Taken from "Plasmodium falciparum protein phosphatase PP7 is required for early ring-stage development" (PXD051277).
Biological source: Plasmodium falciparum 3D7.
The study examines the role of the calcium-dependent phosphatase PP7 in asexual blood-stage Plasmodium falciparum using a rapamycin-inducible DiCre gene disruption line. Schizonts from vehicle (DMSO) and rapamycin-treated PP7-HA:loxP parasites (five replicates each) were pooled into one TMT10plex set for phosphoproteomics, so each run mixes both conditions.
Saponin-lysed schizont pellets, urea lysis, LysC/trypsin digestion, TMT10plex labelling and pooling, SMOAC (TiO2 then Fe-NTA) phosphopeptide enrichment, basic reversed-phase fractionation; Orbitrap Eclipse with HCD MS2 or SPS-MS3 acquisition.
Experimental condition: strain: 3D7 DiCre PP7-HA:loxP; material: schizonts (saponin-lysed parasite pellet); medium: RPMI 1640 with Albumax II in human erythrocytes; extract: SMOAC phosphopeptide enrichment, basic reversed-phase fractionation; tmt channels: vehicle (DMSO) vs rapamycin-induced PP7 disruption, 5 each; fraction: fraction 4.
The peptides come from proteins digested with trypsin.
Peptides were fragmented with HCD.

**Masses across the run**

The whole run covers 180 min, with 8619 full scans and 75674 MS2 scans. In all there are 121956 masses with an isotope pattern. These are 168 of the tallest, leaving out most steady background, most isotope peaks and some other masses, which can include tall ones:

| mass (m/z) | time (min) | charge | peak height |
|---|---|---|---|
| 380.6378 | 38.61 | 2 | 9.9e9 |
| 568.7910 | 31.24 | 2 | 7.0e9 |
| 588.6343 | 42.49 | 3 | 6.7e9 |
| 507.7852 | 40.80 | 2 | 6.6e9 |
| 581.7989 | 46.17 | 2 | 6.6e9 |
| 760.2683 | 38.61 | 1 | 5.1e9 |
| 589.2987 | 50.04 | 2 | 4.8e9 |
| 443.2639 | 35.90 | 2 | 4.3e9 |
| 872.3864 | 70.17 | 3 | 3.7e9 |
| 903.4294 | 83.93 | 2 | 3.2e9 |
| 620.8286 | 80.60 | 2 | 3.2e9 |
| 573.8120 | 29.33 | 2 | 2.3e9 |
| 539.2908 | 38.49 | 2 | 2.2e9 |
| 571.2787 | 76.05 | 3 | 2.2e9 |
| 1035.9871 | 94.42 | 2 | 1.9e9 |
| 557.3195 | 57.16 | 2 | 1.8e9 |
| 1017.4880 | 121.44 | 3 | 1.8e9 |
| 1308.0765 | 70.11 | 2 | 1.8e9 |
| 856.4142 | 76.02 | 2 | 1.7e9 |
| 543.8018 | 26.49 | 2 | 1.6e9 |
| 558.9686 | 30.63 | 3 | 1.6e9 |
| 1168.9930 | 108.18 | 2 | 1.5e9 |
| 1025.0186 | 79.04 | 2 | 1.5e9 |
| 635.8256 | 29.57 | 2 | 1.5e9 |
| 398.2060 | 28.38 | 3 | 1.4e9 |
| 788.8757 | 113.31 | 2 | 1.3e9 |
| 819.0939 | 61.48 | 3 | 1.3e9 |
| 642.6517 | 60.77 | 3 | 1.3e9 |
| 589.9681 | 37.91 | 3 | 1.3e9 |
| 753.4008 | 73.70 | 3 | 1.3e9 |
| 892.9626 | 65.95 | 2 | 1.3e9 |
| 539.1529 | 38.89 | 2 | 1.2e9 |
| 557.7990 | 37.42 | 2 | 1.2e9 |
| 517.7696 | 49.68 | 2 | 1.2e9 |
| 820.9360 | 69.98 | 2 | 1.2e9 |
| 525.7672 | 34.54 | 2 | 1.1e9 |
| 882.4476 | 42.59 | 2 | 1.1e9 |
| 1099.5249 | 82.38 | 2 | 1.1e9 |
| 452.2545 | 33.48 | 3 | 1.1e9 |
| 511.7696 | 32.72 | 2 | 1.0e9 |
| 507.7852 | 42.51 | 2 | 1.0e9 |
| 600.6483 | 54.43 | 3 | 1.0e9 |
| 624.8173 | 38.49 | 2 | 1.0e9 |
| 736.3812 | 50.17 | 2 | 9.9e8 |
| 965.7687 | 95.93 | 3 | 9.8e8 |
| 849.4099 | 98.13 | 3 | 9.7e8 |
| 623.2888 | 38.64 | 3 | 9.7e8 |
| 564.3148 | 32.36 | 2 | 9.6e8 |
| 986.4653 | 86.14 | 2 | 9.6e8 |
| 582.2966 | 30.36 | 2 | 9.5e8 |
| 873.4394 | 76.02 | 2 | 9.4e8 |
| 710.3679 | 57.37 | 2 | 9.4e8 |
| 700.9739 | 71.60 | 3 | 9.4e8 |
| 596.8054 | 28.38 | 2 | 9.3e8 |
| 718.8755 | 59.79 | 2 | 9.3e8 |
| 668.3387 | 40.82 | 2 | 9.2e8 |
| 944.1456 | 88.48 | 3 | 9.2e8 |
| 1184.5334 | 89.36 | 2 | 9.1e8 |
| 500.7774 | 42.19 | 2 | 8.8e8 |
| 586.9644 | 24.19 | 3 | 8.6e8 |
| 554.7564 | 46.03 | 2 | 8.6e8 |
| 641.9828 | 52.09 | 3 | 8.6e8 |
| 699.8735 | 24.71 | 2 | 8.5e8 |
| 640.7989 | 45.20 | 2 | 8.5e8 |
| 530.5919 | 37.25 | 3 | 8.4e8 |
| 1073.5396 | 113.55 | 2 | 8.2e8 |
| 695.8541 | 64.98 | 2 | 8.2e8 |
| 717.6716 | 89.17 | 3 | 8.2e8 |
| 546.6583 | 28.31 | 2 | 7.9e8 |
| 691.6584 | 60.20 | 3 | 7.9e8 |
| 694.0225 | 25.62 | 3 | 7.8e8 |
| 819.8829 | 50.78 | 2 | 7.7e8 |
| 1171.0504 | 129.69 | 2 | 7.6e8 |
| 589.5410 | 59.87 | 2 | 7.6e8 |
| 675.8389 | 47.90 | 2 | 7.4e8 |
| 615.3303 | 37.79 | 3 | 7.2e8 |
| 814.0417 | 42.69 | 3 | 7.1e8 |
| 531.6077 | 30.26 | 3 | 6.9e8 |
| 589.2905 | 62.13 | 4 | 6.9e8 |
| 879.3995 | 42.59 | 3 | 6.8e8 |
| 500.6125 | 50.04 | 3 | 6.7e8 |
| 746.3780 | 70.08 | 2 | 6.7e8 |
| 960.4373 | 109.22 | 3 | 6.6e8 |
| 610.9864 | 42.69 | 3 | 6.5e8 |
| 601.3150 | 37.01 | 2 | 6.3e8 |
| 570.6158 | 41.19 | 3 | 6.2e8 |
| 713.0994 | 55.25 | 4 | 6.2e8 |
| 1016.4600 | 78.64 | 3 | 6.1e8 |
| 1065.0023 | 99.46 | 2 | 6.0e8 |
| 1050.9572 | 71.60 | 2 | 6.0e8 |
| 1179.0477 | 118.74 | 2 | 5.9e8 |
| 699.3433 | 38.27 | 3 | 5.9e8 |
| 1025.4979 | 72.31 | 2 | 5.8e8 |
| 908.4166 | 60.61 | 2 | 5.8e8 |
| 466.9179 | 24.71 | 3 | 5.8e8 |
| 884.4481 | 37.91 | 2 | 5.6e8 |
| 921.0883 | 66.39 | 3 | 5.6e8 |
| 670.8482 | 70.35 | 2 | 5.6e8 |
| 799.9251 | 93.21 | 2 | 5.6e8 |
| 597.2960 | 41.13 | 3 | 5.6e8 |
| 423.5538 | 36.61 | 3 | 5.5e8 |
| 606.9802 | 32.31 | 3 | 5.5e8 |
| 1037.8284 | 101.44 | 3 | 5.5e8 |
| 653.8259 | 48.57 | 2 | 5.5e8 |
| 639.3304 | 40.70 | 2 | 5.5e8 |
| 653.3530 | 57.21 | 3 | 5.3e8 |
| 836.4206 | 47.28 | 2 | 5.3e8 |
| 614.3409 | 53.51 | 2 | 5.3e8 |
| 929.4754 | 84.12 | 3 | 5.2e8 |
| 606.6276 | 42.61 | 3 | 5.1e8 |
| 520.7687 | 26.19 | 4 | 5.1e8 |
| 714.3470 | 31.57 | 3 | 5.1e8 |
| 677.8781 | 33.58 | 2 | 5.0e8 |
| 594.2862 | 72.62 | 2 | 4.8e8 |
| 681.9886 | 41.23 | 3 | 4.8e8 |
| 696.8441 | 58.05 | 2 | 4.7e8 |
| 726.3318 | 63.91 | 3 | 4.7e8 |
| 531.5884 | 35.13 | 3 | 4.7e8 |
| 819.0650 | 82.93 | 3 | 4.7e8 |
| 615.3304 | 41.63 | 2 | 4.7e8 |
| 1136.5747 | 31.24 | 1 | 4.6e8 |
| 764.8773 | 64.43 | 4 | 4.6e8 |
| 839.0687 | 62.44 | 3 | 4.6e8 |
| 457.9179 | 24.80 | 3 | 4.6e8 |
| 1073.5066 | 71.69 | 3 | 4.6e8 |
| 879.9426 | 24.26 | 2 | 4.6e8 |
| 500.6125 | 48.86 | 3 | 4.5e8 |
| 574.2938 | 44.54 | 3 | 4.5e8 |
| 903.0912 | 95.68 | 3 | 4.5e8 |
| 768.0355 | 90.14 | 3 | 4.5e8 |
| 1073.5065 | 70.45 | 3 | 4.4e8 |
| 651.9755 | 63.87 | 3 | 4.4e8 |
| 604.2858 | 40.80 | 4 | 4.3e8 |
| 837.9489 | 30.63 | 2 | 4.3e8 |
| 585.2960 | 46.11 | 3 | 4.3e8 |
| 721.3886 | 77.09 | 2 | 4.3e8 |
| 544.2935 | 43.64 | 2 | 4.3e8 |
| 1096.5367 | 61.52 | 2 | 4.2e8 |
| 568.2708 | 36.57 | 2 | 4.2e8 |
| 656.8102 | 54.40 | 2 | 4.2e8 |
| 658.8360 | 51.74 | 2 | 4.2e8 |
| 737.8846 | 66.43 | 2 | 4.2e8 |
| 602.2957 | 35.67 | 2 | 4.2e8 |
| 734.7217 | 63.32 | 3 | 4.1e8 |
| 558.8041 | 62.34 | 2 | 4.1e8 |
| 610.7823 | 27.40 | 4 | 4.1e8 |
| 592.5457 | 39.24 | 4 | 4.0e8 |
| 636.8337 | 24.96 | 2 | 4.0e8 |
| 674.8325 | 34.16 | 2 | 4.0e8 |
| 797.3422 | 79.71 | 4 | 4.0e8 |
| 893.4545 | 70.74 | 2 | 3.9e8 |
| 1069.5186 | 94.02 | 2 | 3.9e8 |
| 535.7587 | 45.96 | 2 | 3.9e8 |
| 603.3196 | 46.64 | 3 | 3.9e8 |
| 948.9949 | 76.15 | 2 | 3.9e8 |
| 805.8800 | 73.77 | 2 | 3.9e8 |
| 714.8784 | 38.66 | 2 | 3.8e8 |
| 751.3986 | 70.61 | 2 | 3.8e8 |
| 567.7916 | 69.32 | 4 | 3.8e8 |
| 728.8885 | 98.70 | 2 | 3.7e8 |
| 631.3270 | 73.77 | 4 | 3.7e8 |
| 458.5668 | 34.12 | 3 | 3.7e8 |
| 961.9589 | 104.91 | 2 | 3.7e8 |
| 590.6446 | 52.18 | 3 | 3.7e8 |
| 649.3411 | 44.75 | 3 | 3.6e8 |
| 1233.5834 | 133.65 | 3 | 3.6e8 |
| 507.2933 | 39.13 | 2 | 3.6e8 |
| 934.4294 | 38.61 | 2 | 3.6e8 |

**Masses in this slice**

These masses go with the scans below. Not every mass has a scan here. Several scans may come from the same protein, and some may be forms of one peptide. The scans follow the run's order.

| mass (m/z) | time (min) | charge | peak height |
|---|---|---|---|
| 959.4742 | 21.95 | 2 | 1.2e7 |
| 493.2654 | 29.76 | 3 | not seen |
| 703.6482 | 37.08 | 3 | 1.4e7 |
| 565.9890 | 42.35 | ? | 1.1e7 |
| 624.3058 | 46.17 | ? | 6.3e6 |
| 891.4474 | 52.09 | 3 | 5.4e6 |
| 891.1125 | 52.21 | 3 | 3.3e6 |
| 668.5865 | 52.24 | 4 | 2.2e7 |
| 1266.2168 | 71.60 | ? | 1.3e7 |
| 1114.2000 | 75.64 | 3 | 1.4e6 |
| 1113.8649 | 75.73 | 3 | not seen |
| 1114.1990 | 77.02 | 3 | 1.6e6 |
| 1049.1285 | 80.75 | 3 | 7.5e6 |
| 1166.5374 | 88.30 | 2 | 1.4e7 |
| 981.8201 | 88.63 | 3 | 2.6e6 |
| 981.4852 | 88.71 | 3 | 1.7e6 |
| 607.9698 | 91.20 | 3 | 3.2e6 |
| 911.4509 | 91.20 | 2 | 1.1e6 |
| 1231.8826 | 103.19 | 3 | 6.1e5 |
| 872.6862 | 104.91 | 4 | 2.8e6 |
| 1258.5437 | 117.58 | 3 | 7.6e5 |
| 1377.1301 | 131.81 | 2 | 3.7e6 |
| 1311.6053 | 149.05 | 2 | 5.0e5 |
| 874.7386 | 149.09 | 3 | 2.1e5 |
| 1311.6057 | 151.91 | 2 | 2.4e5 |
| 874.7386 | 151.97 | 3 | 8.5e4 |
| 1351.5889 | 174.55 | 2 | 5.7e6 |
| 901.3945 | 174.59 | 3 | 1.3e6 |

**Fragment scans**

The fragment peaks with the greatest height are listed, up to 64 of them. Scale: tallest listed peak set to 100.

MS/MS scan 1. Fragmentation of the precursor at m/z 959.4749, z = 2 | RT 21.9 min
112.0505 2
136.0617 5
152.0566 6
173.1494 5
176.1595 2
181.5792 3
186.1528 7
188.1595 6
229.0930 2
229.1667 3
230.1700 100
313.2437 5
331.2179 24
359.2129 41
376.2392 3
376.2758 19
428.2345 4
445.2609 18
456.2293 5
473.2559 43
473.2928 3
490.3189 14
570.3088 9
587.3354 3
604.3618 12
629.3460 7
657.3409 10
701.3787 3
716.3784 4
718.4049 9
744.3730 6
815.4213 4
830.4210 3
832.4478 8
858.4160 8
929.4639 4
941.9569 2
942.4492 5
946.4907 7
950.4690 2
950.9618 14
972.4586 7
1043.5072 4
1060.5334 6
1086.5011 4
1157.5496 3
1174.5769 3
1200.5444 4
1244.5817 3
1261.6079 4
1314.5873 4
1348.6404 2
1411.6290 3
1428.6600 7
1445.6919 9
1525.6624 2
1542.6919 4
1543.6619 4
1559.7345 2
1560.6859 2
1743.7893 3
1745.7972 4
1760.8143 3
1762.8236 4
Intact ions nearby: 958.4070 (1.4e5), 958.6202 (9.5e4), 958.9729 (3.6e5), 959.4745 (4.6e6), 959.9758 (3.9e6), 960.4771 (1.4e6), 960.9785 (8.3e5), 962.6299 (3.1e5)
Sequence: (tmt)-ENPSSNNNNNNNK(tmt)
Match probability: 99%
Other possibilities: n/a
Explained peaks:
376.2758: y1
490.3189: y2
604.3618: y3
718.4049: y4
832.4478: y5
946.4907: y6
1060.5334: y7
1174.5769: y8
1261.6079: y9
1348.6404: y10
1445.6919: y11
1559.7345: y12
359.2129: b1
473.2559: b2
570.3088: b3
657.3409: b4
744.3730: b5
858.4160: b6
972.4586: b7
1086.5011: b8
1200.5444: b9
1314.5873: b10
473.2928: y2-17
587.3354: y3-17
701.3787: y4-17
815.4213: y5-17
929.4639: y6-17
1043.5072: y7-17
1157.5496: y8-17
1244.5817: y9-17
1428.6600: y11-17
456.2293: b2-17
331.2179: a1
445.2609: a2
629.3460: a4
716.3784: a5
830.4210: a6
950.4690: p-18(2+)
950.9618: p-17(2+)
229.0930: internal-NN
230.1700: tag ion

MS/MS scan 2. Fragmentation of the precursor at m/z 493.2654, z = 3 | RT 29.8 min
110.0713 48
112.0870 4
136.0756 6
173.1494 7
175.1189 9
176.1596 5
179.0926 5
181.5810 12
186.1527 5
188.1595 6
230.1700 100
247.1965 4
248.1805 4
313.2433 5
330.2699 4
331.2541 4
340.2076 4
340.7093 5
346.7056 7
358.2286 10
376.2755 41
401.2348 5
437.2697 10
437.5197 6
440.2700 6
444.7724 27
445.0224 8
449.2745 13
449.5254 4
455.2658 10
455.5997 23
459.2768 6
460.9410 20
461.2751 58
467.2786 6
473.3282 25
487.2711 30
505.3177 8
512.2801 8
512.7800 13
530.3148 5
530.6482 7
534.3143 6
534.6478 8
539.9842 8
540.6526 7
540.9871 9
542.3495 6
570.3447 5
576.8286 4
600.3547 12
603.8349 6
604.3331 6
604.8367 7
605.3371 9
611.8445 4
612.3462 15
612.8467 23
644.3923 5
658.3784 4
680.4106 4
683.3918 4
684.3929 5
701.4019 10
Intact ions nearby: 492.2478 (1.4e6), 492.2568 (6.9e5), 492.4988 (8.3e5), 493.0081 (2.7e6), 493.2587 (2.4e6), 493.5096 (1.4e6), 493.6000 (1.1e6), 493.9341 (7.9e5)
Sequence: (tmt)-QEITHS(ph)PK(tmt)
Match probability: 99%
Other possibilities: n/a
Explained peaks:
376.2755: y1
473.3282: y2
358.2286: b1
487.2711: b2
600.3547: b3
701.4019: b4
542.3495: y3-98
340.2076: y4-98(2+)
683.3918: b4-18
459.2768: a2
110.0713: immonium H
230.1700: tag ion

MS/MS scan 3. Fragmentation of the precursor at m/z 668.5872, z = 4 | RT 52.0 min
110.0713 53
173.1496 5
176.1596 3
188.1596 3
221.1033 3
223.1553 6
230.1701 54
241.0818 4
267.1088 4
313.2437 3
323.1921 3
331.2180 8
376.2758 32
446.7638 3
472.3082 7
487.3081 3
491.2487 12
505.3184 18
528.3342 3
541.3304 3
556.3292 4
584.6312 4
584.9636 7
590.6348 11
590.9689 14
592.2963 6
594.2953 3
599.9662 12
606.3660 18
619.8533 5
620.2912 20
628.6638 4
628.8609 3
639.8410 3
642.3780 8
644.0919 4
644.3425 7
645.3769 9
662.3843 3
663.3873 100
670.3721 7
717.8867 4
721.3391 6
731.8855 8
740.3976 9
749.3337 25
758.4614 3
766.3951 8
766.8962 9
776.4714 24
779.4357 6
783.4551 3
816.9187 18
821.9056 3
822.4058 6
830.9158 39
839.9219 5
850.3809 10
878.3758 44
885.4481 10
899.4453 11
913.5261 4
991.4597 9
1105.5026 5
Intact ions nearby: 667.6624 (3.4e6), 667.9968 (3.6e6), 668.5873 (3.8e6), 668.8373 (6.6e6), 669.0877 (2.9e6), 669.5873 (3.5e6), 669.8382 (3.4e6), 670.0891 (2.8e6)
Sequence: (tmt)-TC(cam)EEEINK(tmt)S(ph)EHIGTEK(tmt)
Match probability: 99%
Other possibilities: n/a
Explained peaks:
376.2758: y1
505.3184: y2
606.3660: y3
663.3873: y4
776.4714: y5
913.5261: y6
331.2180: b1
491.2487: b2
620.2912: b3
749.3337: b4
878.3758: b5
991.4597: b6
1105.5026: b7
731.8855: b8(2+)
487.3081: y2-18
645.3769: y4-18
323.1921: y4-18(2+)
758.4614: y5-18
766.3951: b9-98(2+)
830.9158: b10-98(2+)
899.4453: b11-98(2+)
592.2963: a3
721.3391: a4
850.3809: a5
644.0919: p-98(4+)
267.1088: internal-EH
472.3082: internal-NK(tmt)
110.0713: immonium H
230.1701: tag ion
644.3425: p-98(4+) 13C
766.8962: b9-98(2+) 13C

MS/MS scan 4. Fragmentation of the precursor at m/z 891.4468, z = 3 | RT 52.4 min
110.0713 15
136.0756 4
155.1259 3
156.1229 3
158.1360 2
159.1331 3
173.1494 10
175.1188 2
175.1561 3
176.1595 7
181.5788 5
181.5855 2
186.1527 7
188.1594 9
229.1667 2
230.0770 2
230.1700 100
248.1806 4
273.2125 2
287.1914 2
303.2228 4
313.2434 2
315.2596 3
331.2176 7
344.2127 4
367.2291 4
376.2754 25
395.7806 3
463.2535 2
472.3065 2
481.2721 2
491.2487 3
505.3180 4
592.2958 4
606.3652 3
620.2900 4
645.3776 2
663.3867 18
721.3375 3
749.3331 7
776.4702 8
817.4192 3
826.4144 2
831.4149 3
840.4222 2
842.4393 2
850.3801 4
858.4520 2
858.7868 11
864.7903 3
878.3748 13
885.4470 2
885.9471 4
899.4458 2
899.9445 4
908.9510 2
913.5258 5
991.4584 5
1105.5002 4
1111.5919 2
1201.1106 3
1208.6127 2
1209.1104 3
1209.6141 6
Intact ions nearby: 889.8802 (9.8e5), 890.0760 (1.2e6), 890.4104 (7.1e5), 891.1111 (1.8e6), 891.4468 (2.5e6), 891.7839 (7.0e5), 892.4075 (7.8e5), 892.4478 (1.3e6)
Sequence: (tmt)-TC(cam)EEEINK(tmt)S(ph)EHIGTEK(tmt) with an M+1 precursor
Match probability: 99%
Other possibilities: n/a
Explained peaks:
376.2754: y1
505.3180: y2
606.3652: y3
663.3867: y4
776.4702: y5
913.5258: y6
331.2176: b1
491.2487: b2
620.2900: b3
749.3331: b4
878.3748: b5
991.4584: b6
1105.5002: b7
645.3776: y4-18
1111.5919: y8-98
899.4458: b11-98(2+)
303.2228: a1
463.2535: a2
592.2958: a3
721.3375: a4
850.3801: a5
858.4520: p-98(3+)
110.0713: immonium H
230.1700: tag ion
858.7868: p-98(3+) 13C
899.9445: b11-98(2+) 13C

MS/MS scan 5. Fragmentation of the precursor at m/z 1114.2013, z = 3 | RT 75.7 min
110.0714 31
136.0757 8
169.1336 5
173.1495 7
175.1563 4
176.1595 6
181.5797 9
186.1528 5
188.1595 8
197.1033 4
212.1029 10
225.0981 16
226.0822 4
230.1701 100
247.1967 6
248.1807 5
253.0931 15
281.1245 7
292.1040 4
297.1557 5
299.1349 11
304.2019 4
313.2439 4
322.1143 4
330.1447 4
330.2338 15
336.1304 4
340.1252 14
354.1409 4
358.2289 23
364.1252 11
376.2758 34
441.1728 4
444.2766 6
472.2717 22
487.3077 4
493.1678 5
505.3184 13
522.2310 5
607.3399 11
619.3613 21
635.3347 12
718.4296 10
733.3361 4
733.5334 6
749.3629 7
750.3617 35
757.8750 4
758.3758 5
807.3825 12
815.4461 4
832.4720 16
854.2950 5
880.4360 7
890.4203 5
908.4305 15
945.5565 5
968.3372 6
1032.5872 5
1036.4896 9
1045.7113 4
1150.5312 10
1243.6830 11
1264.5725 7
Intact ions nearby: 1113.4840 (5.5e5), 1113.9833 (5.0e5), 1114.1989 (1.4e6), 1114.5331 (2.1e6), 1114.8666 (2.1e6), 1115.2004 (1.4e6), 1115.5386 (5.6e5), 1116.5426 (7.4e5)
Sequence: (tmt)-QNYN(deam)GT(ph)QNNLSISHDTPNSINVNEK(tmt)
Match probability: 90%
Other possibilities: n/a
Explained peaks:
376.2758: y1
505.3184: y2
619.3613: y3
718.4296: y4
832.4720: y5
945.5565: y6
1032.5872: y7
1243.6830: y9
358.2289: b1
472.2717: b2
635.3347: b3
750.3617: b4
807.3825: b5
487.3077: y2-18
815.4461: y5-17
733.3361: b4-17
890.4203: b6-98
330.2338: a1
444.2766: a2
607.3399: a3
197.1033: internal-SH-28
212.1029: internal-PN
225.0981: internal-SH
253.0931: internal-HD
281.1245: internal-PNS-18
299.1349: internal-PNS
322.1143: internal-SHD-18
336.1304: internal-HDT-18
340.1252: internal-SHD
354.1409: internal-HDT
441.1728: internal-SHDT
110.0714: immonium H
136.0757: immonium Y
230.1701: tag ion

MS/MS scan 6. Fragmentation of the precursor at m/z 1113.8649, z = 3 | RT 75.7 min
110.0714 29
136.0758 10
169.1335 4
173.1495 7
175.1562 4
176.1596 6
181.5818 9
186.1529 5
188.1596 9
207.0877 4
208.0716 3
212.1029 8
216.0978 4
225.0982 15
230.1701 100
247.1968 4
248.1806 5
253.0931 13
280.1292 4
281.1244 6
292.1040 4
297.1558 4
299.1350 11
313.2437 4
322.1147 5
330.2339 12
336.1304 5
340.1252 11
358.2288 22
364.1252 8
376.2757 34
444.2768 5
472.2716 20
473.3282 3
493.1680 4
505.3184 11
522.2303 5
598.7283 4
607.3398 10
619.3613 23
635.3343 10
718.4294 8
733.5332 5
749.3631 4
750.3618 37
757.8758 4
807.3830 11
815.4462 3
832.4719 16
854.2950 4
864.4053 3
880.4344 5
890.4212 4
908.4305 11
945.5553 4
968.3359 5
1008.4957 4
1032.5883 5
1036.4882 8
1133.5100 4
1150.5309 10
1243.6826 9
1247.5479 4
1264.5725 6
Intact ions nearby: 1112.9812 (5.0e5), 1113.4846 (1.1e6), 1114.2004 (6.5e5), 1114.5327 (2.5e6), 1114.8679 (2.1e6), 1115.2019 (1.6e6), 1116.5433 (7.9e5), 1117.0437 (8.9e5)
Against scan 5, the neutral mass is about 1.01 Da lighter. The peaks in common include scan 5's y1, y2, y3, y4, y5, y6, y7 and y9.
Sequence: (tmt)-QNYNGTQNNLSISHDT(ph)PNSINVNEK(tmt)
Match probability: 55%
Other possibilities: (tmt)-QNYNGTQNNLS(ph)ISHDTPNSINVNEK(tmt), 15%; (tmt)-QNYNGTQNNLSIS(ph)HDTPNSINVNEK(tmt), 15%
Explained peaks, taking the likeliest candidate:
376.2757: y1
505.3184: y2
619.3613: y3
718.4294: y4
832.4719: y5
945.5553: y6
1032.5883: y7
1243.6826: y9
358.2288: b1
472.2716: b2
635.3343: b3
815.4462: y5-17
890.4212: b6-17
330.2339: a1
444.2768: a2
607.3398: a3
281.1244: internal-PNS-18
299.1350: internal-PNS
322.1147: internal-SHD-18
340.1252: internal-SHD
110.0714: immonium H
136.0758: immonium Y
230.1701: tag ion

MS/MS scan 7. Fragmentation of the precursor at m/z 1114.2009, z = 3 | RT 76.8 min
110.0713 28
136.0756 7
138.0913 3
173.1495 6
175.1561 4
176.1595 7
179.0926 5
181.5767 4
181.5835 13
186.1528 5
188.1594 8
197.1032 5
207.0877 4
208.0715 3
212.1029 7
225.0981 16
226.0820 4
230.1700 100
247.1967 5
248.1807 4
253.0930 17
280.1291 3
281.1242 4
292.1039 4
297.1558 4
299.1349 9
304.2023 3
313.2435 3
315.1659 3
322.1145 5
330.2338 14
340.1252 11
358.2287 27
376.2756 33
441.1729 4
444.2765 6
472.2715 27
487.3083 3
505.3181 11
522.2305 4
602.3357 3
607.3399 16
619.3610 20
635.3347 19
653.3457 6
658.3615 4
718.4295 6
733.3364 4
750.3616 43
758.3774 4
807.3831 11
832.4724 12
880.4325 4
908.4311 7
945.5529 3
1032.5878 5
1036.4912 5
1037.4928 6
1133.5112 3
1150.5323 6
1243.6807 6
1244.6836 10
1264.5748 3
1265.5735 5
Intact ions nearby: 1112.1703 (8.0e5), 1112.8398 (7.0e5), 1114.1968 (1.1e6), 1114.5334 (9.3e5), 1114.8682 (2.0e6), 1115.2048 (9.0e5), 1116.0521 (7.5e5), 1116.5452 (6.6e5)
The same precursor as scan 5. A modification may sit on another residue here, which would move the fragments between the two sites. Recurring here: scan 5's y1, y2, y3, y4, y5, y6, y7 and y9.
Sequence: (tmt)-QNYN(deam)GTQNNLS(ph)ISHDTPNSINVNEK(tmt)
Match probability: 90%
Other possibilities: n/a
Explained peaks:
376.2756: y1
505.3181: y2
619.3610: y3
718.4295: y4
832.4724: y5
945.5529: y6
1032.5878: y7
1243.6807: y9
358.2287: b1
472.2715: b2
635.3347: b3
750.3616: b4
807.3831: b5
908.4311: b6
1036.4912: b7
1150.5323: b8
1264.5748: b9
487.3083: y2-18
602.3357: y3-17
733.3364: b4-17
1133.5112: b8-17
330.2338: a1
444.2765: a2
607.3399: a3
880.4325: a6
197.1032: internal-SH-28
207.0877: internal-SH-18
212.1029: internal-PN
225.0981: internal-SH
253.0930: internal-HD
281.1242: internal-PNS-18
297.1558: internal-NSI-18
299.1349: internal-PNS
315.1659: internal-NSI
322.1145: internal-SHD-18
340.1252: internal-SHD
441.1729: internal-SHDT
110.0713: immonium H
136.0756: immonium Y
230.1700: tag ion
1037.4928: b7 13C
1244.6836: y9 13C
1265.5735: b9 13C

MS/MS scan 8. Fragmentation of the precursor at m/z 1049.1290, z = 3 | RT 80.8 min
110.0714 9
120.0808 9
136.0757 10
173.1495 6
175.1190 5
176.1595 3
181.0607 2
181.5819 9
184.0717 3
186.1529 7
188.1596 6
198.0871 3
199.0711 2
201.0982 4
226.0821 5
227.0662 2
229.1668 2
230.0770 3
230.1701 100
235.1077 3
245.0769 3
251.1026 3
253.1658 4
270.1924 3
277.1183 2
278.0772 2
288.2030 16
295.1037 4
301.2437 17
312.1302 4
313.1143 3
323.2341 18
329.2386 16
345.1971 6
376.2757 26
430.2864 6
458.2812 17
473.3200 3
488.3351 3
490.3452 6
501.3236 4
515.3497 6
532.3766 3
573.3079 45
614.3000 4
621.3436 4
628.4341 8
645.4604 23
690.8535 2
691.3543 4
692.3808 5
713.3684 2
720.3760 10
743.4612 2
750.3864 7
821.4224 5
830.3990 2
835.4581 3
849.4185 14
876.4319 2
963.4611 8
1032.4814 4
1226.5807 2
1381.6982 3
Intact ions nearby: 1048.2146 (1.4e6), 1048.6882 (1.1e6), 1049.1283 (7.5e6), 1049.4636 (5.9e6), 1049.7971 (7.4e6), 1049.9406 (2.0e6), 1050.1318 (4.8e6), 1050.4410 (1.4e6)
Sequence: (tmt)-VEDFENS(ph)QNDYDC(cam)TEETDIRK(tmt)
Match probability: 55%
Other possibilities: (tmt)-VEDFENSQNDY(ph)DC(cam)TEETDIRK(tmt), 40%
Explained peaks, taking the likeliest candidate:
376.2757: y1
532.3766: y2
645.4604: y3
323.2341: y3(2+)
690.8535: y9(2+)
329.2386: b1
458.2812: b2
573.3079: b3
720.3760: b4
849.4185: b5
963.4611: b6
515.3497: y2-17
628.4341: y3-17
743.4612: y4-17
1032.4814: b7-98
301.2437: a1
430.2864: a2
692.3808: a4
821.4224: a5
227.0662: internal-ED-18
230.0770: internal-ND
245.0769: internal-ED
270.1924: internal-IR
277.1183: internal-FE
120.0808: immonium F
136.0757: immonium Y
230.1701: tag ion

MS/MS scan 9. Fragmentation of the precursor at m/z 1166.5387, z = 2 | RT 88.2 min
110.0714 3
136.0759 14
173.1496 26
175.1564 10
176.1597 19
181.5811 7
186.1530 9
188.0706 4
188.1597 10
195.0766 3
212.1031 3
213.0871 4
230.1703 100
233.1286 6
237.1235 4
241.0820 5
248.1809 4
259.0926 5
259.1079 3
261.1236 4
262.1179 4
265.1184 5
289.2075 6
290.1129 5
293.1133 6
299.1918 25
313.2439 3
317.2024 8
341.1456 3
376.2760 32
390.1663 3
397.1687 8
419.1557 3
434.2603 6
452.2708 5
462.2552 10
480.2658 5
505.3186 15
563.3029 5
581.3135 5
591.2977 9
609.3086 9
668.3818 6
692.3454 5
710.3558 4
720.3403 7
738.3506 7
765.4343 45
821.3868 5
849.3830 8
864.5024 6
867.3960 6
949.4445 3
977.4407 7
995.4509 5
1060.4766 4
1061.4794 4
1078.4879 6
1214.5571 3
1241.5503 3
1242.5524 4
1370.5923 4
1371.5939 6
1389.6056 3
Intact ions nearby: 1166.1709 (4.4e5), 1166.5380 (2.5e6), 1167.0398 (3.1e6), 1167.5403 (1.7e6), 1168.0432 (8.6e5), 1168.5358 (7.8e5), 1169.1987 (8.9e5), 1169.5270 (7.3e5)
Sequence: (tmt)-SYEEEQT(ph)YEVPYEK(tmt)
Match probability: 99%
Other possibilities: n/a
Explained peaks:
376.2760: y1
505.3186: y2
668.3818: y3
765.4343: y4
864.5024: y5
317.2024: b1
480.2658: b2
609.3086: b3
738.3506: b4
867.3960: b5
995.4509: b6
462.2552: b2-18
591.2977: b3-18
720.3403: b4-18
849.3830: b5-18
977.4407: b6-18
1078.4879: b7-98
1241.5503: b8-98
1370.5923: b9-98
289.2075: a1
452.2708: a2
581.3135: a3
710.3558: a4
390.1663: internal-PYE
136.0759: immonium Y
230.1703: tag ion
1242.5524: b8-98 13C
1371.5939: b9-98 13C

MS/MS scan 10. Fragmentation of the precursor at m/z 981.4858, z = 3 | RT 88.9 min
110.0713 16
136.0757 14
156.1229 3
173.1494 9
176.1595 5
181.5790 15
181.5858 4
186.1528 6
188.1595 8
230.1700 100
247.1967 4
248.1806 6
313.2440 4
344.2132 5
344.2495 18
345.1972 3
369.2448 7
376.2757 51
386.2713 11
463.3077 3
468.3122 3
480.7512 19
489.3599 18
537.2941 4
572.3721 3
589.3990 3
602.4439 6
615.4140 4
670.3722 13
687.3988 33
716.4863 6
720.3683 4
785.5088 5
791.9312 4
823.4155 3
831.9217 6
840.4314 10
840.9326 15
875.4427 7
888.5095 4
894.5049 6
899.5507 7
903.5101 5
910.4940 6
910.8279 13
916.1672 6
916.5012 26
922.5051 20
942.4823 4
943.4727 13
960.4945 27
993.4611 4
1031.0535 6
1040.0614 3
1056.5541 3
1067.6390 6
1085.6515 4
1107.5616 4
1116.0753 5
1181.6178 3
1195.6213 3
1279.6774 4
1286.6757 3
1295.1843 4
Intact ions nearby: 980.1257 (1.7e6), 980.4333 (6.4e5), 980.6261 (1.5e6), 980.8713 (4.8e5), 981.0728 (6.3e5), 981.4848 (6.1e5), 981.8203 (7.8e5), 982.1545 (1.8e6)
Sequence: (tmt)-RVSDASDIYARTDS(ph)VNS(ph)NLIK(tmt)
Match probability: 75%
Other possibilities: (tmt)-RVSDASDIYART(ph)DSVNS(ph)NLIK(tmt), 15%; (tmt)-RVSDASDIY(ph)ARTDSVNS(ph)NLIK(tmt), 10%
Explained peaks, taking the likeliest candidate:
376.2757: y1
489.3599: y2
602.4439: y3
716.4863: y4
386.2713: b1
572.3721: b3
687.3988: b4
960.4945: b7
480.7512: b7(2+)
537.2941: b8(2+)
840.4314: b13(2+)
785.5088: y5-98
899.5507: y6-98
468.3122: b2-17
670.3722: b4-17
942.4823: b7-18
943.4727: b7-17
1056.5541: b8-17
831.9217: b13-17(2+)
136.0757: immonium Y
230.1700: tag ion
840.9326: b13(2+) 13C

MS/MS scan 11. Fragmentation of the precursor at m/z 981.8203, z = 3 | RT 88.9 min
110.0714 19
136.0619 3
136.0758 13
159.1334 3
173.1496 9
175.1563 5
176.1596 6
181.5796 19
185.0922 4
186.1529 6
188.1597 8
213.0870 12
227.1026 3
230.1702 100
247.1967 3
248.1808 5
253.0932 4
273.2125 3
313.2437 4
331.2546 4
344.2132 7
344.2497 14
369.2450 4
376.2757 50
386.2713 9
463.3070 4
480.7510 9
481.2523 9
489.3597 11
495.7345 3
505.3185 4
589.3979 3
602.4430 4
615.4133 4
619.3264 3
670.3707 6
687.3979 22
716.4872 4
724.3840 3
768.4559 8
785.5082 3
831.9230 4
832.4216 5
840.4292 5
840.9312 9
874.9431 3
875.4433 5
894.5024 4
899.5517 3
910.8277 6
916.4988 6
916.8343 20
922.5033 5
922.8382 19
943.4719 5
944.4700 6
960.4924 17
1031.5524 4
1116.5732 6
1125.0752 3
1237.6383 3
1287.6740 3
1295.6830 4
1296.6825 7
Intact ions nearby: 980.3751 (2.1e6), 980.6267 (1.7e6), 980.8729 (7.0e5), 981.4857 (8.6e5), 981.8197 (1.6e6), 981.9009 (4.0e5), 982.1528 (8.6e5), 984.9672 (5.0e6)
Sequence: (tmt)-RVSDASDIYARTDS(ph)VNS(ph)NLIK(tmt) with an M+1 precursor
Match probability: 95%
Other possibilities: n/a
Explained peaks:
376.2757: y1
489.3597: y2
602.4430: y3
716.4872: y4
386.2713: b1
687.3979: b4
960.4924: b7
480.7510: b7(2+)
840.4292: b13(2+)
785.5082: y5-98
899.5517: y6-98
670.3707: b4-17
943.4719: b7-17
831.9230: b13-17(2+)
874.9431: b14-98(2+)
136.0758: immonium Y
230.1702: tag ion
481.2523: b7(2+) 13C
832.4216: b13-17(2+) 13C
840.9312: b13(2+) 13C
875.4433: b14-98(2+) 13C
944.4700: b7-17 13C

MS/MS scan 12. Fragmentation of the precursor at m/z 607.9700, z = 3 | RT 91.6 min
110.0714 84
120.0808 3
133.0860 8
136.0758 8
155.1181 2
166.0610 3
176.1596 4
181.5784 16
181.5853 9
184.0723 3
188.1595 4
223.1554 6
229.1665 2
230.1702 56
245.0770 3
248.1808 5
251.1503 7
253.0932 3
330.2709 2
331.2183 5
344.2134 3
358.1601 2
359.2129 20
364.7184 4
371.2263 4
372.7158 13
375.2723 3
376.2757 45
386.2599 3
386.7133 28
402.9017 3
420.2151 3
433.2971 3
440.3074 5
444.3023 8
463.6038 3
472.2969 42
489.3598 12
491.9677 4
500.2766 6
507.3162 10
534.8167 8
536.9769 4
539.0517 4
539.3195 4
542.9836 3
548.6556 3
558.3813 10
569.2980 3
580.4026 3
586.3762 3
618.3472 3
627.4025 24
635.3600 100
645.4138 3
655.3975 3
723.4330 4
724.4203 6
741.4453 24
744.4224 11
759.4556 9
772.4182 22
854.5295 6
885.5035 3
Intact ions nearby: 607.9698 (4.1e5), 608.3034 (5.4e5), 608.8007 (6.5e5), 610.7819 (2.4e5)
Sequence: (tmt)-ELYHINS(ph)S(ph)LK(tmt)
Match probability: 99%
Other possibilities: n/a
Explained peaks:
376.2757: y1
489.3598: y2
359.2129: b1
472.2969: b2
635.3600: b3
772.4182: b4
386.7133: b4(2+)
885.5035: b5
500.2766: b6(2+)
558.3813: y3-98
420.2151: y5-98(2+)
331.2183: a1
444.3023: a2
744.4224: a4
223.1554: internal-HI-28
251.1503: internal-HI
110.0714: immonium H
136.0758: immonium Y
230.1702: tag ion

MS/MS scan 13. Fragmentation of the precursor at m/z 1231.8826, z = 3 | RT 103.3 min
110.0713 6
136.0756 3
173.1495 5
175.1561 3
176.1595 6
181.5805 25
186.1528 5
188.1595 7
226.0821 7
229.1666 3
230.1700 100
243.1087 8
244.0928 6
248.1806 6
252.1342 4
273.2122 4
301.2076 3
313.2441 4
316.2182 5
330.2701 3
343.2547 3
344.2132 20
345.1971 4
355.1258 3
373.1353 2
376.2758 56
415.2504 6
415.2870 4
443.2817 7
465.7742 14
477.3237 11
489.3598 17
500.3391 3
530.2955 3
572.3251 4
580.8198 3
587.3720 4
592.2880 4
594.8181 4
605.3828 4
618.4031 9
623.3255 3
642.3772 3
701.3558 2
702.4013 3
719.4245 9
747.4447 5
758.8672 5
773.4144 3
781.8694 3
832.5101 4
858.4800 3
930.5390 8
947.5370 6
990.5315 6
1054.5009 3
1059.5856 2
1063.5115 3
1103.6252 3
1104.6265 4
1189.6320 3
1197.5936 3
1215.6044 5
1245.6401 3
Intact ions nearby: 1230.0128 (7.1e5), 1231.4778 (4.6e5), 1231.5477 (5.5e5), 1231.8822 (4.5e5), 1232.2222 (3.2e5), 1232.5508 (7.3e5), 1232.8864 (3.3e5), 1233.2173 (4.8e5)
Sequence: (tmt)-NK(tmt)NDEEGSS(ph)C(cam)LS(ph)S(ph)LQNEGVDINQTK(tmt)
Match probability: 40%
Other possibilities: (tmt)-NK(tmt)NDEEGS(ph)SC(cam)LS(ph)S(ph)LQNEGVDINQTK(tmt), 35%; (tmt)-NK(tmt)NDEEGS(ph)S(ph)C(cam)LS(ph)SLQNEGVDINQTK(tmt), 5%; (tmt)-NK(tmt)NDEEGS(ph)S(ph)C(cam)LSS(ph)LQNEGVDINQTK(tmt), 5%
Explained peaks, taking the likeliest candidate:
376.2758: y1
477.3237: y2
605.3828: y3
719.4245: y4
832.5101: y5
947.5370: y6
1103.6252: y8
344.2132: b1
930.5390: b4
465.7742: b4(2+)
1059.5856: b5
530.2955: b5(2+)
594.8181: b6(2+)
1245.6401: b7
623.3255: b7(2+)
587.3720: y3-18
702.4013: y4-17
701.3558: b9-98(2+)
316.2182: a1
230.1700: tag ion
1104.6265: y8 13C

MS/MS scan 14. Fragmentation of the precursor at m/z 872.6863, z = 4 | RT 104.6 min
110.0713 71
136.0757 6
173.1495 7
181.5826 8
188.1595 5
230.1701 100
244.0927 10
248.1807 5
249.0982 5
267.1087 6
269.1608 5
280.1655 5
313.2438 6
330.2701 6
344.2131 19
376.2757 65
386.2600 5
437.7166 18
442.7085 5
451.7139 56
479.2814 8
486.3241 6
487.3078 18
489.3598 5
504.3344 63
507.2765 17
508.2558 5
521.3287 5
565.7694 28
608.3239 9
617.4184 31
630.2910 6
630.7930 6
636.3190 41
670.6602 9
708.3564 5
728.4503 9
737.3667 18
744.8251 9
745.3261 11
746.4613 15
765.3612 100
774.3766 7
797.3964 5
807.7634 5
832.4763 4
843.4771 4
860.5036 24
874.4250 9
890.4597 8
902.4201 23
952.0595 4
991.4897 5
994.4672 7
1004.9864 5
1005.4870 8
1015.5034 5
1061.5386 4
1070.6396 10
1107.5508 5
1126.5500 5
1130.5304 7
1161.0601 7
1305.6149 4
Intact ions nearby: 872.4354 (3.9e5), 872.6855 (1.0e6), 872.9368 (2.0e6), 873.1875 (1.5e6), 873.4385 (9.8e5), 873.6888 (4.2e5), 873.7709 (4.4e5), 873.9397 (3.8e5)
Sequence: (tmt)-NYEEHIDENDYK(tmt)LES(ph)PLNEIQK(tmt)
Match probability: 99%
Other possibilities: n/a
Explained peaks:
376.2757: y1
504.3344: y2
617.4184: y3
746.4613: y4
860.5036: y5
1070.6396: y7
344.2131: b1
507.2765: b2
636.3190: b3
765.3612: b4
902.4201: b5
451.7139: b5(2+)
1015.5034: b6
508.2558: b6(2+)
1130.5304: b7
565.7694: b7(2+)
630.2910: b8(2+)
744.8251: b10(2+)
1004.9864: b12(2+)
486.3241: y2-18
487.3078: y2-17
728.4503: y4-18
843.4771: y5-17
442.7085: b5-18(2+)
1305.6149: b17-18(2+)
479.2814: a2
608.3239: a3
737.3667: a4
874.4250: a5
244.0927: internal-EN
249.0982: internal-EH-18
267.1087: internal-EH
521.3287: internal-YK(tmt)
110.0713: immonium H
136.0757: immonium Y
230.1701: tag ion
630.7930: b8(2+) 13C
745.3261: b10(2+) 13C
1005.4870: b12(2+) 13C

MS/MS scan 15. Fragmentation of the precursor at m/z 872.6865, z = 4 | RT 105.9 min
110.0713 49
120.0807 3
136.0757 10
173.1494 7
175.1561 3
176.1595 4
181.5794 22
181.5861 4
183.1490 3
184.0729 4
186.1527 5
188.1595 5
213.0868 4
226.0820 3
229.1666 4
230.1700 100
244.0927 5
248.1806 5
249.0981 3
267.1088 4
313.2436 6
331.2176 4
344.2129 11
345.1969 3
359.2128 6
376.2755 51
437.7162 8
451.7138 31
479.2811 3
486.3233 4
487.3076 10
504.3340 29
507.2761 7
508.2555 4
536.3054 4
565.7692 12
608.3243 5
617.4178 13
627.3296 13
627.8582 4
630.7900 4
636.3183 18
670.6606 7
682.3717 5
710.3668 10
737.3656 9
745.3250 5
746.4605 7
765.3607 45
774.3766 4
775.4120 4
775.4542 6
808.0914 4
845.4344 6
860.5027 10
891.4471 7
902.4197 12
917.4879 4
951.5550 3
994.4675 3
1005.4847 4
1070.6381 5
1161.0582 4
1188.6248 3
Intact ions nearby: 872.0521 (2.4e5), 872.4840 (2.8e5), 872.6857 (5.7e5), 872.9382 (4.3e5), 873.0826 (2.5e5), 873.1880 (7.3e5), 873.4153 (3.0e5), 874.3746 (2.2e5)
Same precursor as scan 14. Shared peaks include that scan's b6(2+), b7(2+), y1, y2, y3, y4, y5 and y7.
Sequence: (tmt)-NYEEHIDENDYK(tmt)LES(ph)PLNEIQK(tmt)
Match probability: 95%
Other possibilities: n/a
Explained peaks:
376.2755: y1
504.3340: y2
617.4178: y3
746.4605: y4
860.5027: y5
1070.6381: y7
344.2129: b1
507.2761: b2
636.3183: b3
765.3607: b4
902.4197: b5
451.7138: b5(2+)
508.2555: b6(2+)
565.7692: b7(2+)
486.3233: y2-18
487.3076: y2-17
951.5550: y12-98(2+)
479.2811: a2
608.3243: a3
737.3656: a4
226.0820: internal-EN-18
244.0927: internal-EN
249.0981: internal-EH-18
267.1088: internal-EH
110.0713: immonium H
136.0757: immonium Y
230.1700: tag ion

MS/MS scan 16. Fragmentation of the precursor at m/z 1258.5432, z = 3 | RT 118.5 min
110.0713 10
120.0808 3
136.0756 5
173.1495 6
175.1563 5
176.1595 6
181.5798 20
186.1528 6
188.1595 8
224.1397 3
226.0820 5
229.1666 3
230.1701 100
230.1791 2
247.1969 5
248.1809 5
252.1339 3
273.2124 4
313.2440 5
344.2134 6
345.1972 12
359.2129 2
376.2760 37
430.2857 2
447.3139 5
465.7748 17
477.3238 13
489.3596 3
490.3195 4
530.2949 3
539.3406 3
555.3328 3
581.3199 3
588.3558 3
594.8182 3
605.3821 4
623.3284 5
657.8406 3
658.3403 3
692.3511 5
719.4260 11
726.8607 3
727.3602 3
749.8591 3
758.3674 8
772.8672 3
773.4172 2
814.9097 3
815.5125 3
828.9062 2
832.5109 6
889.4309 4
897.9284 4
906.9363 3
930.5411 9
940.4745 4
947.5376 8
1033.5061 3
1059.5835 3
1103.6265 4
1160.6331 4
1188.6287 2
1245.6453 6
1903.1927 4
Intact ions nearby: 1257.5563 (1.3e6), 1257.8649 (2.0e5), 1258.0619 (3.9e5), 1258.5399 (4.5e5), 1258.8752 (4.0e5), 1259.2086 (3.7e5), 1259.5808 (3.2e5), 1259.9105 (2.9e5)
Sequence: (tmt)-NK(tmt)NDEEGS(ph)S(ph)C(cam)LS(ph)S(ph)LQNEGVDINQTK(tmt)
Match probability: 95%
Other possibilities: n/a
Explained peaks:
376.2760: y1
477.3238: y2
605.3821: y3
719.4260: y4
832.5109: y5
947.5376: y6
1103.6265: y8
344.2134: b1
815.5125: b3
930.5411: b4
465.7748: b4(2+)
1059.5835: b5
530.2949: b5(2+)
1188.6287: b6
594.8182: b6(2+)
1245.6453: b7
623.3284: b7(2+)
588.3558: y3-17
657.8406: b8-98(2+)
1160.6331: a6
230.1701: tag ion
658.3403: b8-98(2+) 13C

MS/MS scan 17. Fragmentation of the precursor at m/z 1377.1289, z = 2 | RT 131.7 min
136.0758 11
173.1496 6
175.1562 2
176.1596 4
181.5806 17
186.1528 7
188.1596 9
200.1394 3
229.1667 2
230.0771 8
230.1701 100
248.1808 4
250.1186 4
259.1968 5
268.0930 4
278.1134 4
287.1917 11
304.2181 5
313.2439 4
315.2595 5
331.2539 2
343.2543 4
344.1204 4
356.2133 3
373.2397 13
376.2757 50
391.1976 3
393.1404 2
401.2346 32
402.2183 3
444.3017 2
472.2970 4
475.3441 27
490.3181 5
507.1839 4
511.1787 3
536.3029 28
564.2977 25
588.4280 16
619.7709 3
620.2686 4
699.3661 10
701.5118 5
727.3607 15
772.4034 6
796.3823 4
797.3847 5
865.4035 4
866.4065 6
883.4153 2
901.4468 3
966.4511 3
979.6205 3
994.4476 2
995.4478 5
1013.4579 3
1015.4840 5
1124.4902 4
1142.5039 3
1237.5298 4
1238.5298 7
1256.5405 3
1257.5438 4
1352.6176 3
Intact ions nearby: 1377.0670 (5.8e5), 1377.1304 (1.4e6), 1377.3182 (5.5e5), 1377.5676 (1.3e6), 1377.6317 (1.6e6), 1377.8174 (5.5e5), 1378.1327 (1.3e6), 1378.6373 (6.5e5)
Sequence: (tmt)-GNYYS(ph)SEENINDNY(ph)IIVK(tmt)
Match probability: 60%
Other possibilities: (tmt)-GNYYSS(ph)EENINDNY(ph)IIVK(tmt), 25%; (tmt)-GNYYS(ph)S(ph)EENINDNYIIVK(tmt), 10%
Explained peaks, taking the likeliest candidate:
376.2757: y1
475.3441: y2
588.4280: y3
701.5118: y4
287.1917: b1
401.2346: b2
564.2977: b3
727.3607: b4
796.3823: b5-98
883.4153: b6-98
259.1968: a1
373.2397: a2
536.3029: a3
699.3661: a4
230.0771: internal-ND
250.1186: internal-NY-28
278.1134: internal-NY
344.1204: internal-NDN
136.0758: immonium Y
230.1701: tag ion

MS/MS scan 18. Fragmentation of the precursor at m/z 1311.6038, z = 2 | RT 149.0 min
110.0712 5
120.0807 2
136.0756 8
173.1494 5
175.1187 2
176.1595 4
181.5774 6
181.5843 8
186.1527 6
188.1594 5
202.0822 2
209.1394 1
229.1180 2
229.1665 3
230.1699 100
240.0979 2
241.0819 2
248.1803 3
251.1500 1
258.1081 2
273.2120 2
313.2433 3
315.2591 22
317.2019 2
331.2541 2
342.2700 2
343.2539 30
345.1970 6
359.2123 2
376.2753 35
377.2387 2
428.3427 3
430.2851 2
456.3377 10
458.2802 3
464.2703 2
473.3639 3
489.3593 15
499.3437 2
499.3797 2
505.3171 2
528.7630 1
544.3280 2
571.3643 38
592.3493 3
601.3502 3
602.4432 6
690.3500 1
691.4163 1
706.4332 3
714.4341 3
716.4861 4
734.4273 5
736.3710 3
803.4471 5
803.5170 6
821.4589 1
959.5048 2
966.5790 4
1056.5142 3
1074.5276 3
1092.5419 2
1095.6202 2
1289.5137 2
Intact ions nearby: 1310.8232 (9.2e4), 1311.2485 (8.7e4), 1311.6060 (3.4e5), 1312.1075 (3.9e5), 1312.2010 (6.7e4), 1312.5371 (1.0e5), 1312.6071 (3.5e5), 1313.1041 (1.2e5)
Sequence: (tmt)-IIDYSS(ph)S(ph)DEQEYSNILK(tmt)
Match probability: 85%
Other possibilities: (tmt)-IIDYS(ph)SS(ph)DEQEYSNILK(tmt), 5%; (tmt)-IIDYS(ph)S(ph)SDEQEYSNILK(tmt), 5%
Explained peaks, taking the likeliest candidate:
376.2753: y1
489.3593: y2
602.4432: y3
716.4861: y4
803.5170: y5
966.5790: y6
1095.6202: y7
343.2539: b1
456.3377: b2
571.3643: b3
734.4273: b4
821.4589: b5
803.4471: b5-18
315.2591: a1
428.3427: a2
706.4332: a4
202.0822: internal-SN
229.1180: internal-ID
240.0979: internal-EQ-18
258.1081: internal-EQ
136.0756: immonium Y
230.1699: tag ion

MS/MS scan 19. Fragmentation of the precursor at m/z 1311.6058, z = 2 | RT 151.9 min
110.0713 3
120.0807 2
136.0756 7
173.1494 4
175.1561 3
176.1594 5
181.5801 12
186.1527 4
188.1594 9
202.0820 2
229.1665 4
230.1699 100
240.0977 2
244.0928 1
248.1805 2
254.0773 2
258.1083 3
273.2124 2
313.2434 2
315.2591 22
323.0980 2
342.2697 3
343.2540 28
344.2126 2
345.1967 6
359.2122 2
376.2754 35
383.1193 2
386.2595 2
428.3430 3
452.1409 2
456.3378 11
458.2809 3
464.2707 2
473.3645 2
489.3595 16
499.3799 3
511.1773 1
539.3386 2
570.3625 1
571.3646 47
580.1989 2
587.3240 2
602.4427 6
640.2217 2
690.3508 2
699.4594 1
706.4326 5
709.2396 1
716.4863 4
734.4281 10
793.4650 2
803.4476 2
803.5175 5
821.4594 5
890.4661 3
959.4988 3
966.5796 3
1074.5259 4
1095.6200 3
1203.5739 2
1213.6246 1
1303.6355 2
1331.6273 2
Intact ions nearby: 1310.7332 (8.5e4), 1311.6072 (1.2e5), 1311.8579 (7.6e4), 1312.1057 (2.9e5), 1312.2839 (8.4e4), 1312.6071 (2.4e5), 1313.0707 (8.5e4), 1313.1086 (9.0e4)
Same precursor as scan 18, but 3 min later. Recurring here: scan 18's b5, y1, y2, y3, y4, y5, y6 and y7.
Sequence: (tmt)-IIDYSS(ph)S(ph)DEQEYSNILK(tmt)
Match probability: 95%
Other possibilities: n/a
Explained peaks:
376.2754: y1
489.3595: y2
602.4427: y3
716.4863: y4
803.5175: y5
966.5796: y6
1095.6200: y7
343.2540: b1
456.3378: b2
571.3646: b3
734.4281: b4
821.4594: b5
699.4594: y4-17
803.4476: b5-18
315.2591: a1
428.3430: a2
706.4326: a4
793.4650: a5
202.0820: internal-SN
240.0977: internal-EQ-18
258.1083: internal-EQ
136.0756: immonium Y
230.1699: tag ion

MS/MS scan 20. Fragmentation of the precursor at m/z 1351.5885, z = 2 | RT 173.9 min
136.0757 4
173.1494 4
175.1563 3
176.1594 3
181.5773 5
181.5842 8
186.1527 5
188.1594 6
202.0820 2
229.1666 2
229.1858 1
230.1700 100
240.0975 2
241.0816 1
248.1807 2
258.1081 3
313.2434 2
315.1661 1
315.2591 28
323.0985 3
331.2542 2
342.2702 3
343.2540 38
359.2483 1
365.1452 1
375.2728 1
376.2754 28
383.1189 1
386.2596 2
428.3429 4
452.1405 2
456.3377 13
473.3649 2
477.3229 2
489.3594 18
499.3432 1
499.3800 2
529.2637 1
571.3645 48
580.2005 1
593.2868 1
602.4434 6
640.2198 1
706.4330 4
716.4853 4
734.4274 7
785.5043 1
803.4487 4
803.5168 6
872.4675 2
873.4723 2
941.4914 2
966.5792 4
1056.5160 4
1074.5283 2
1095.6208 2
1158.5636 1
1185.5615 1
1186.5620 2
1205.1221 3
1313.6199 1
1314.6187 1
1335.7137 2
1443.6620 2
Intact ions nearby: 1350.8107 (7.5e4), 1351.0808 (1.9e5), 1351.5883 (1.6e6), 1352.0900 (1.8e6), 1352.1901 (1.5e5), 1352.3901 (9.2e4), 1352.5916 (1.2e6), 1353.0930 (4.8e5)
Relative to scan 19, the neutral mass is about 79.97 Da heavier. Recurring here: that scan's b4, y1, y2, y3, y4, y5, y6 and y7.
Sequence: (tmt)-IIDYS(ph)S(ph)S(ph)DEQEYSNILK(tmt)
Match probability: 90%
Other possibilities: n/a
Explained peaks:
376.2754: y1
489.3594: y2
602.4434: y3
716.4853: y4
803.5168: y5
966.5792: y6
1095.6208: y7
343.2540: b1
456.3377: b2
571.3645: b3
734.4274: b4
359.2483: y1-17
785.5043: y5-18
803.4487: b5-98
315.2591: a1
428.3429: a2
706.4330: a4
202.0820: internal-SN
240.0975: internal-EQ-18
258.1081: internal-EQ
315.1661: internal-SNI
365.1452: internal-YSN
136.0757: immonium Y
230.1700: tag ion

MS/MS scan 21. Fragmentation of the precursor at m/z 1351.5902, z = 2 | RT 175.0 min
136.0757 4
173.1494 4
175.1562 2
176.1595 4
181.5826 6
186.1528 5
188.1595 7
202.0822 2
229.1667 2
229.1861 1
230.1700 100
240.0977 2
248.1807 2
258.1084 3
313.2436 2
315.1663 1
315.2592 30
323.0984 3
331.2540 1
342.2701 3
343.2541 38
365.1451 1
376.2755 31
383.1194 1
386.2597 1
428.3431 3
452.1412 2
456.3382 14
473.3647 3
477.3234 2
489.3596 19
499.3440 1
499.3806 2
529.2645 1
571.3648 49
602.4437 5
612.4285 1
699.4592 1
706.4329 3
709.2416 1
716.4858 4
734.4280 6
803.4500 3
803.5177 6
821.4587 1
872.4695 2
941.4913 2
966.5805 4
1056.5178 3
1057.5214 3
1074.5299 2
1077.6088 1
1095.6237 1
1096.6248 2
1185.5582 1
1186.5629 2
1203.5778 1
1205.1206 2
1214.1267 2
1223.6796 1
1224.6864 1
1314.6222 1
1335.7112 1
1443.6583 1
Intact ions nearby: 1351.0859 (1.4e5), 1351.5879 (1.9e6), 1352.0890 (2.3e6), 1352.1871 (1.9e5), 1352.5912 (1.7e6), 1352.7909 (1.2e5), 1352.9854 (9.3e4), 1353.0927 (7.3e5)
The same precursor as scan 20. Shared peaks include scan 20's b4, y1, y2, y3, y4, y5, y6 and y7.
Sequence: (tmt)-IIDYS(ph)S(ph)S(ph)DEQEYSNILK(tmt)
Match probability: 50%
Other possibilities: n/a
Explained peaks:
376.2755: y1
489.3596: y2
602.4437: y3
716.4858: y4
803.5177: y5
966.5805: y6
1095.6237: y7
1223.6796: y8
343.2541: b1
456.3382: b2
571.3648: b3
734.4280: b4
699.4592: y4-17
1077.6088: y7-18
803.4500: b5-98
315.2592: a1
428.3431: a2
706.4329: a4
202.0822: internal-SN
240.0977: internal-EQ-18
258.1084: internal-EQ
315.1663: internal-SNI
365.1451: internal-YSN
136.0757: immonium Y
230.1700: tag ion
1096.6248: y7 13C
1224.6864: y8 13C

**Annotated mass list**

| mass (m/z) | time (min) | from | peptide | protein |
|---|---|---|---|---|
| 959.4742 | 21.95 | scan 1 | (tmt)-ENPSSNNNNNNNK(tmt) | Uncharacterized protein (O96233) |
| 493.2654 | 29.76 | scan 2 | (tmt)-QEITHS(ph)PK(tmt) | HRDC domain-containing protein (Q8ILS5) |
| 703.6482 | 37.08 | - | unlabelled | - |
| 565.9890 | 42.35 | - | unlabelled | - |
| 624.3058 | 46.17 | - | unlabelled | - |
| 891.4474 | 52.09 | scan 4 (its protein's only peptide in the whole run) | (tmt)-TC(cam)EEEINK(tmt)S(ph)EHIGTEK(tmt) with an M+1 precursor | DnaJ protein, putative (Q8IHZ6) (rests on one peptide) |
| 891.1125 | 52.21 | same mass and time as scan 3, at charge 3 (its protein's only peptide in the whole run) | (tmt)-TC(cam)EEEINK(tmt)S(ph)EHIGTEK(tmt) | DnaJ protein, putative (Q8IHZ6) (rests on one peptide) |
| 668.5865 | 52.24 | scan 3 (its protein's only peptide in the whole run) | (tmt)-TC(cam)EEEINK(tmt)S(ph)EHIGTEK(tmt) | DnaJ protein, putative (Q8IHZ6) (rests on one peptide) |
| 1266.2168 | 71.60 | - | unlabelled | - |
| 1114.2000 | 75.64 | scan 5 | (tmt)-QNYN(deam)GT(ph)QNNLSISHDTPNSINVNEK(tmt) | Uncharacterized protein (O96233) |
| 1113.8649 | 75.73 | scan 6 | (tmt)-QNYNGTQNNLSISHDT(ph)PNSINVNEK(tmt) (site uncertain) | Uncharacterized protein (O96233) |
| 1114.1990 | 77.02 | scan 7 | (tmt)-QNYN(deam)GTQNNLS(ph)ISHDTPNSINVNEK(tmt) | Uncharacterized protein (O96233) |
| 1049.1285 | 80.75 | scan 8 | (tmt)-VEDFENS(ph)QNDYDC(cam)TEETDIRK(tmt) (site uncertain) | WD repeat-containing protein 70, putative (Q8IJ73) |
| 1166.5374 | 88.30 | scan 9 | (tmt)-SYEEEQT(ph)YEVPYEK(tmt) | CLASP domain-containing protein, putative (Q8IKY3) |
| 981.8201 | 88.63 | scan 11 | (tmt)-RVSDASDIYARTDS(ph)VNS(ph)NLIK(tmt) with an M+1 precursor | Uncharacterized protein (O96233) |
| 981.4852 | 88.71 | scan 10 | (tmt)-RVSDASDIYARTDS(ph)VNS(ph)NLIK(tmt) (site uncertain) | Uncharacterized protein (O96233) |
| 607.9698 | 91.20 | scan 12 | (tmt)-ELYHINS(ph)S(ph)LK(tmt) | HRDC domain-containing protein (Q8ILS5) |
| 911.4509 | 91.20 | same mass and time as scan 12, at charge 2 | (tmt)-ELYHINS(ph)S(ph)LK(tmt) | HRDC domain-containing protein (Q8ILS5) |
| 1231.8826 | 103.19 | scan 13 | (tmt)-NK(tmt)NDEEGSS(ph)C(cam)LS(ph)S(ph)LQNEGVDINQTK(tmt) (site uncertain) | Uncharacterized protein (O96233) |
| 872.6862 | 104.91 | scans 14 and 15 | (tmt)-NYEEHIDENDYK(tmt)LES(ph)PLNEIQK(tmt) | CLASP domain-containing protein, putative (Q8IKY3) |
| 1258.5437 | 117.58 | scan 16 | (tmt)-NK(tmt)NDEEGS(ph)S(ph)C(cam)LS(ph)S(ph)LQNEGVDINQTK(tmt) | Uncharacterized protein (O96233) |
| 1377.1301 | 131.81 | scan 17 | (tmt)-GNYYS(ph)SEENINDNY(ph)IIVK(tmt) (site uncertain) | CLASP domain-containing protein, putative (Q8IKY3) |
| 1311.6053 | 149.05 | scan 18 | (tmt)-IIDYSS(ph)S(ph)DEQEYSNILK(tmt) (site uncertain) | WD repeat-containing protein 70, putative (Q8IJ73) |
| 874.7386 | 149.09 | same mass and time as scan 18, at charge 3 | (tmt)-IIDYSS(ph)S(ph)DEQEYSNILK(tmt) (site uncertain) | WD repeat-containing protein 70, putative (Q8IJ73) |
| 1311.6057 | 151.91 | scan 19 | (tmt)-IIDYSS(ph)S(ph)DEQEYSNILK(tmt) | WD repeat-containing protein 70, putative (Q8IJ73) |
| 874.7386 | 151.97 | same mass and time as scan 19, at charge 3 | (tmt)-IIDYSS(ph)S(ph)DEQEYSNILK(tmt) | WD repeat-containing protein 70, putative (Q8IJ73) |
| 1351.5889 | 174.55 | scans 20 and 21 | (tmt)-IIDYS(ph)S(ph)S(ph)DEQEYSNILK(tmt) | WD repeat-containing protein 70, putative (Q8IJ73) |
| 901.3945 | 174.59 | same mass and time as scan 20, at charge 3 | (tmt)-IIDYS(ph)S(ph)S(ph)DEQEYSNILK(tmt) | WD repeat-containing protein 70, putative (Q8IJ73) |

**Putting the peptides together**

- Scans 1, 5, 6, 7, 10, 11, 13 and 16: 4 peptides of Uncharacterized protein (PF3D7_0215400, O96233). These scans cover residues 67-79, 250-274, 281-301 and 668-692 of its 972 residues.
- Scans 2 and 12: 2 peptides of HRDC domain-containing protein (PF3D7_1417100, Q8ILS5). These scans cover residues 160-169 and 176-183 of its 273 residues.
- Scans 8, 18, 19 and 20: 2 peptides of WD repeat-containing protein 70, putative (PF3D7_1033500, Q8IJ73). These scans cover residues 400-420 and 673-689 of its 709 residues. Scan 21 may belong here too.
- Scans 9, 14, 15 and 17: 3 peptides of CLASP domain-containing protein, putative (PF3D7_1449100, Q8IKY3). These scans cover residues 95-116, 150-163 and 418-435 of its 1029 residues.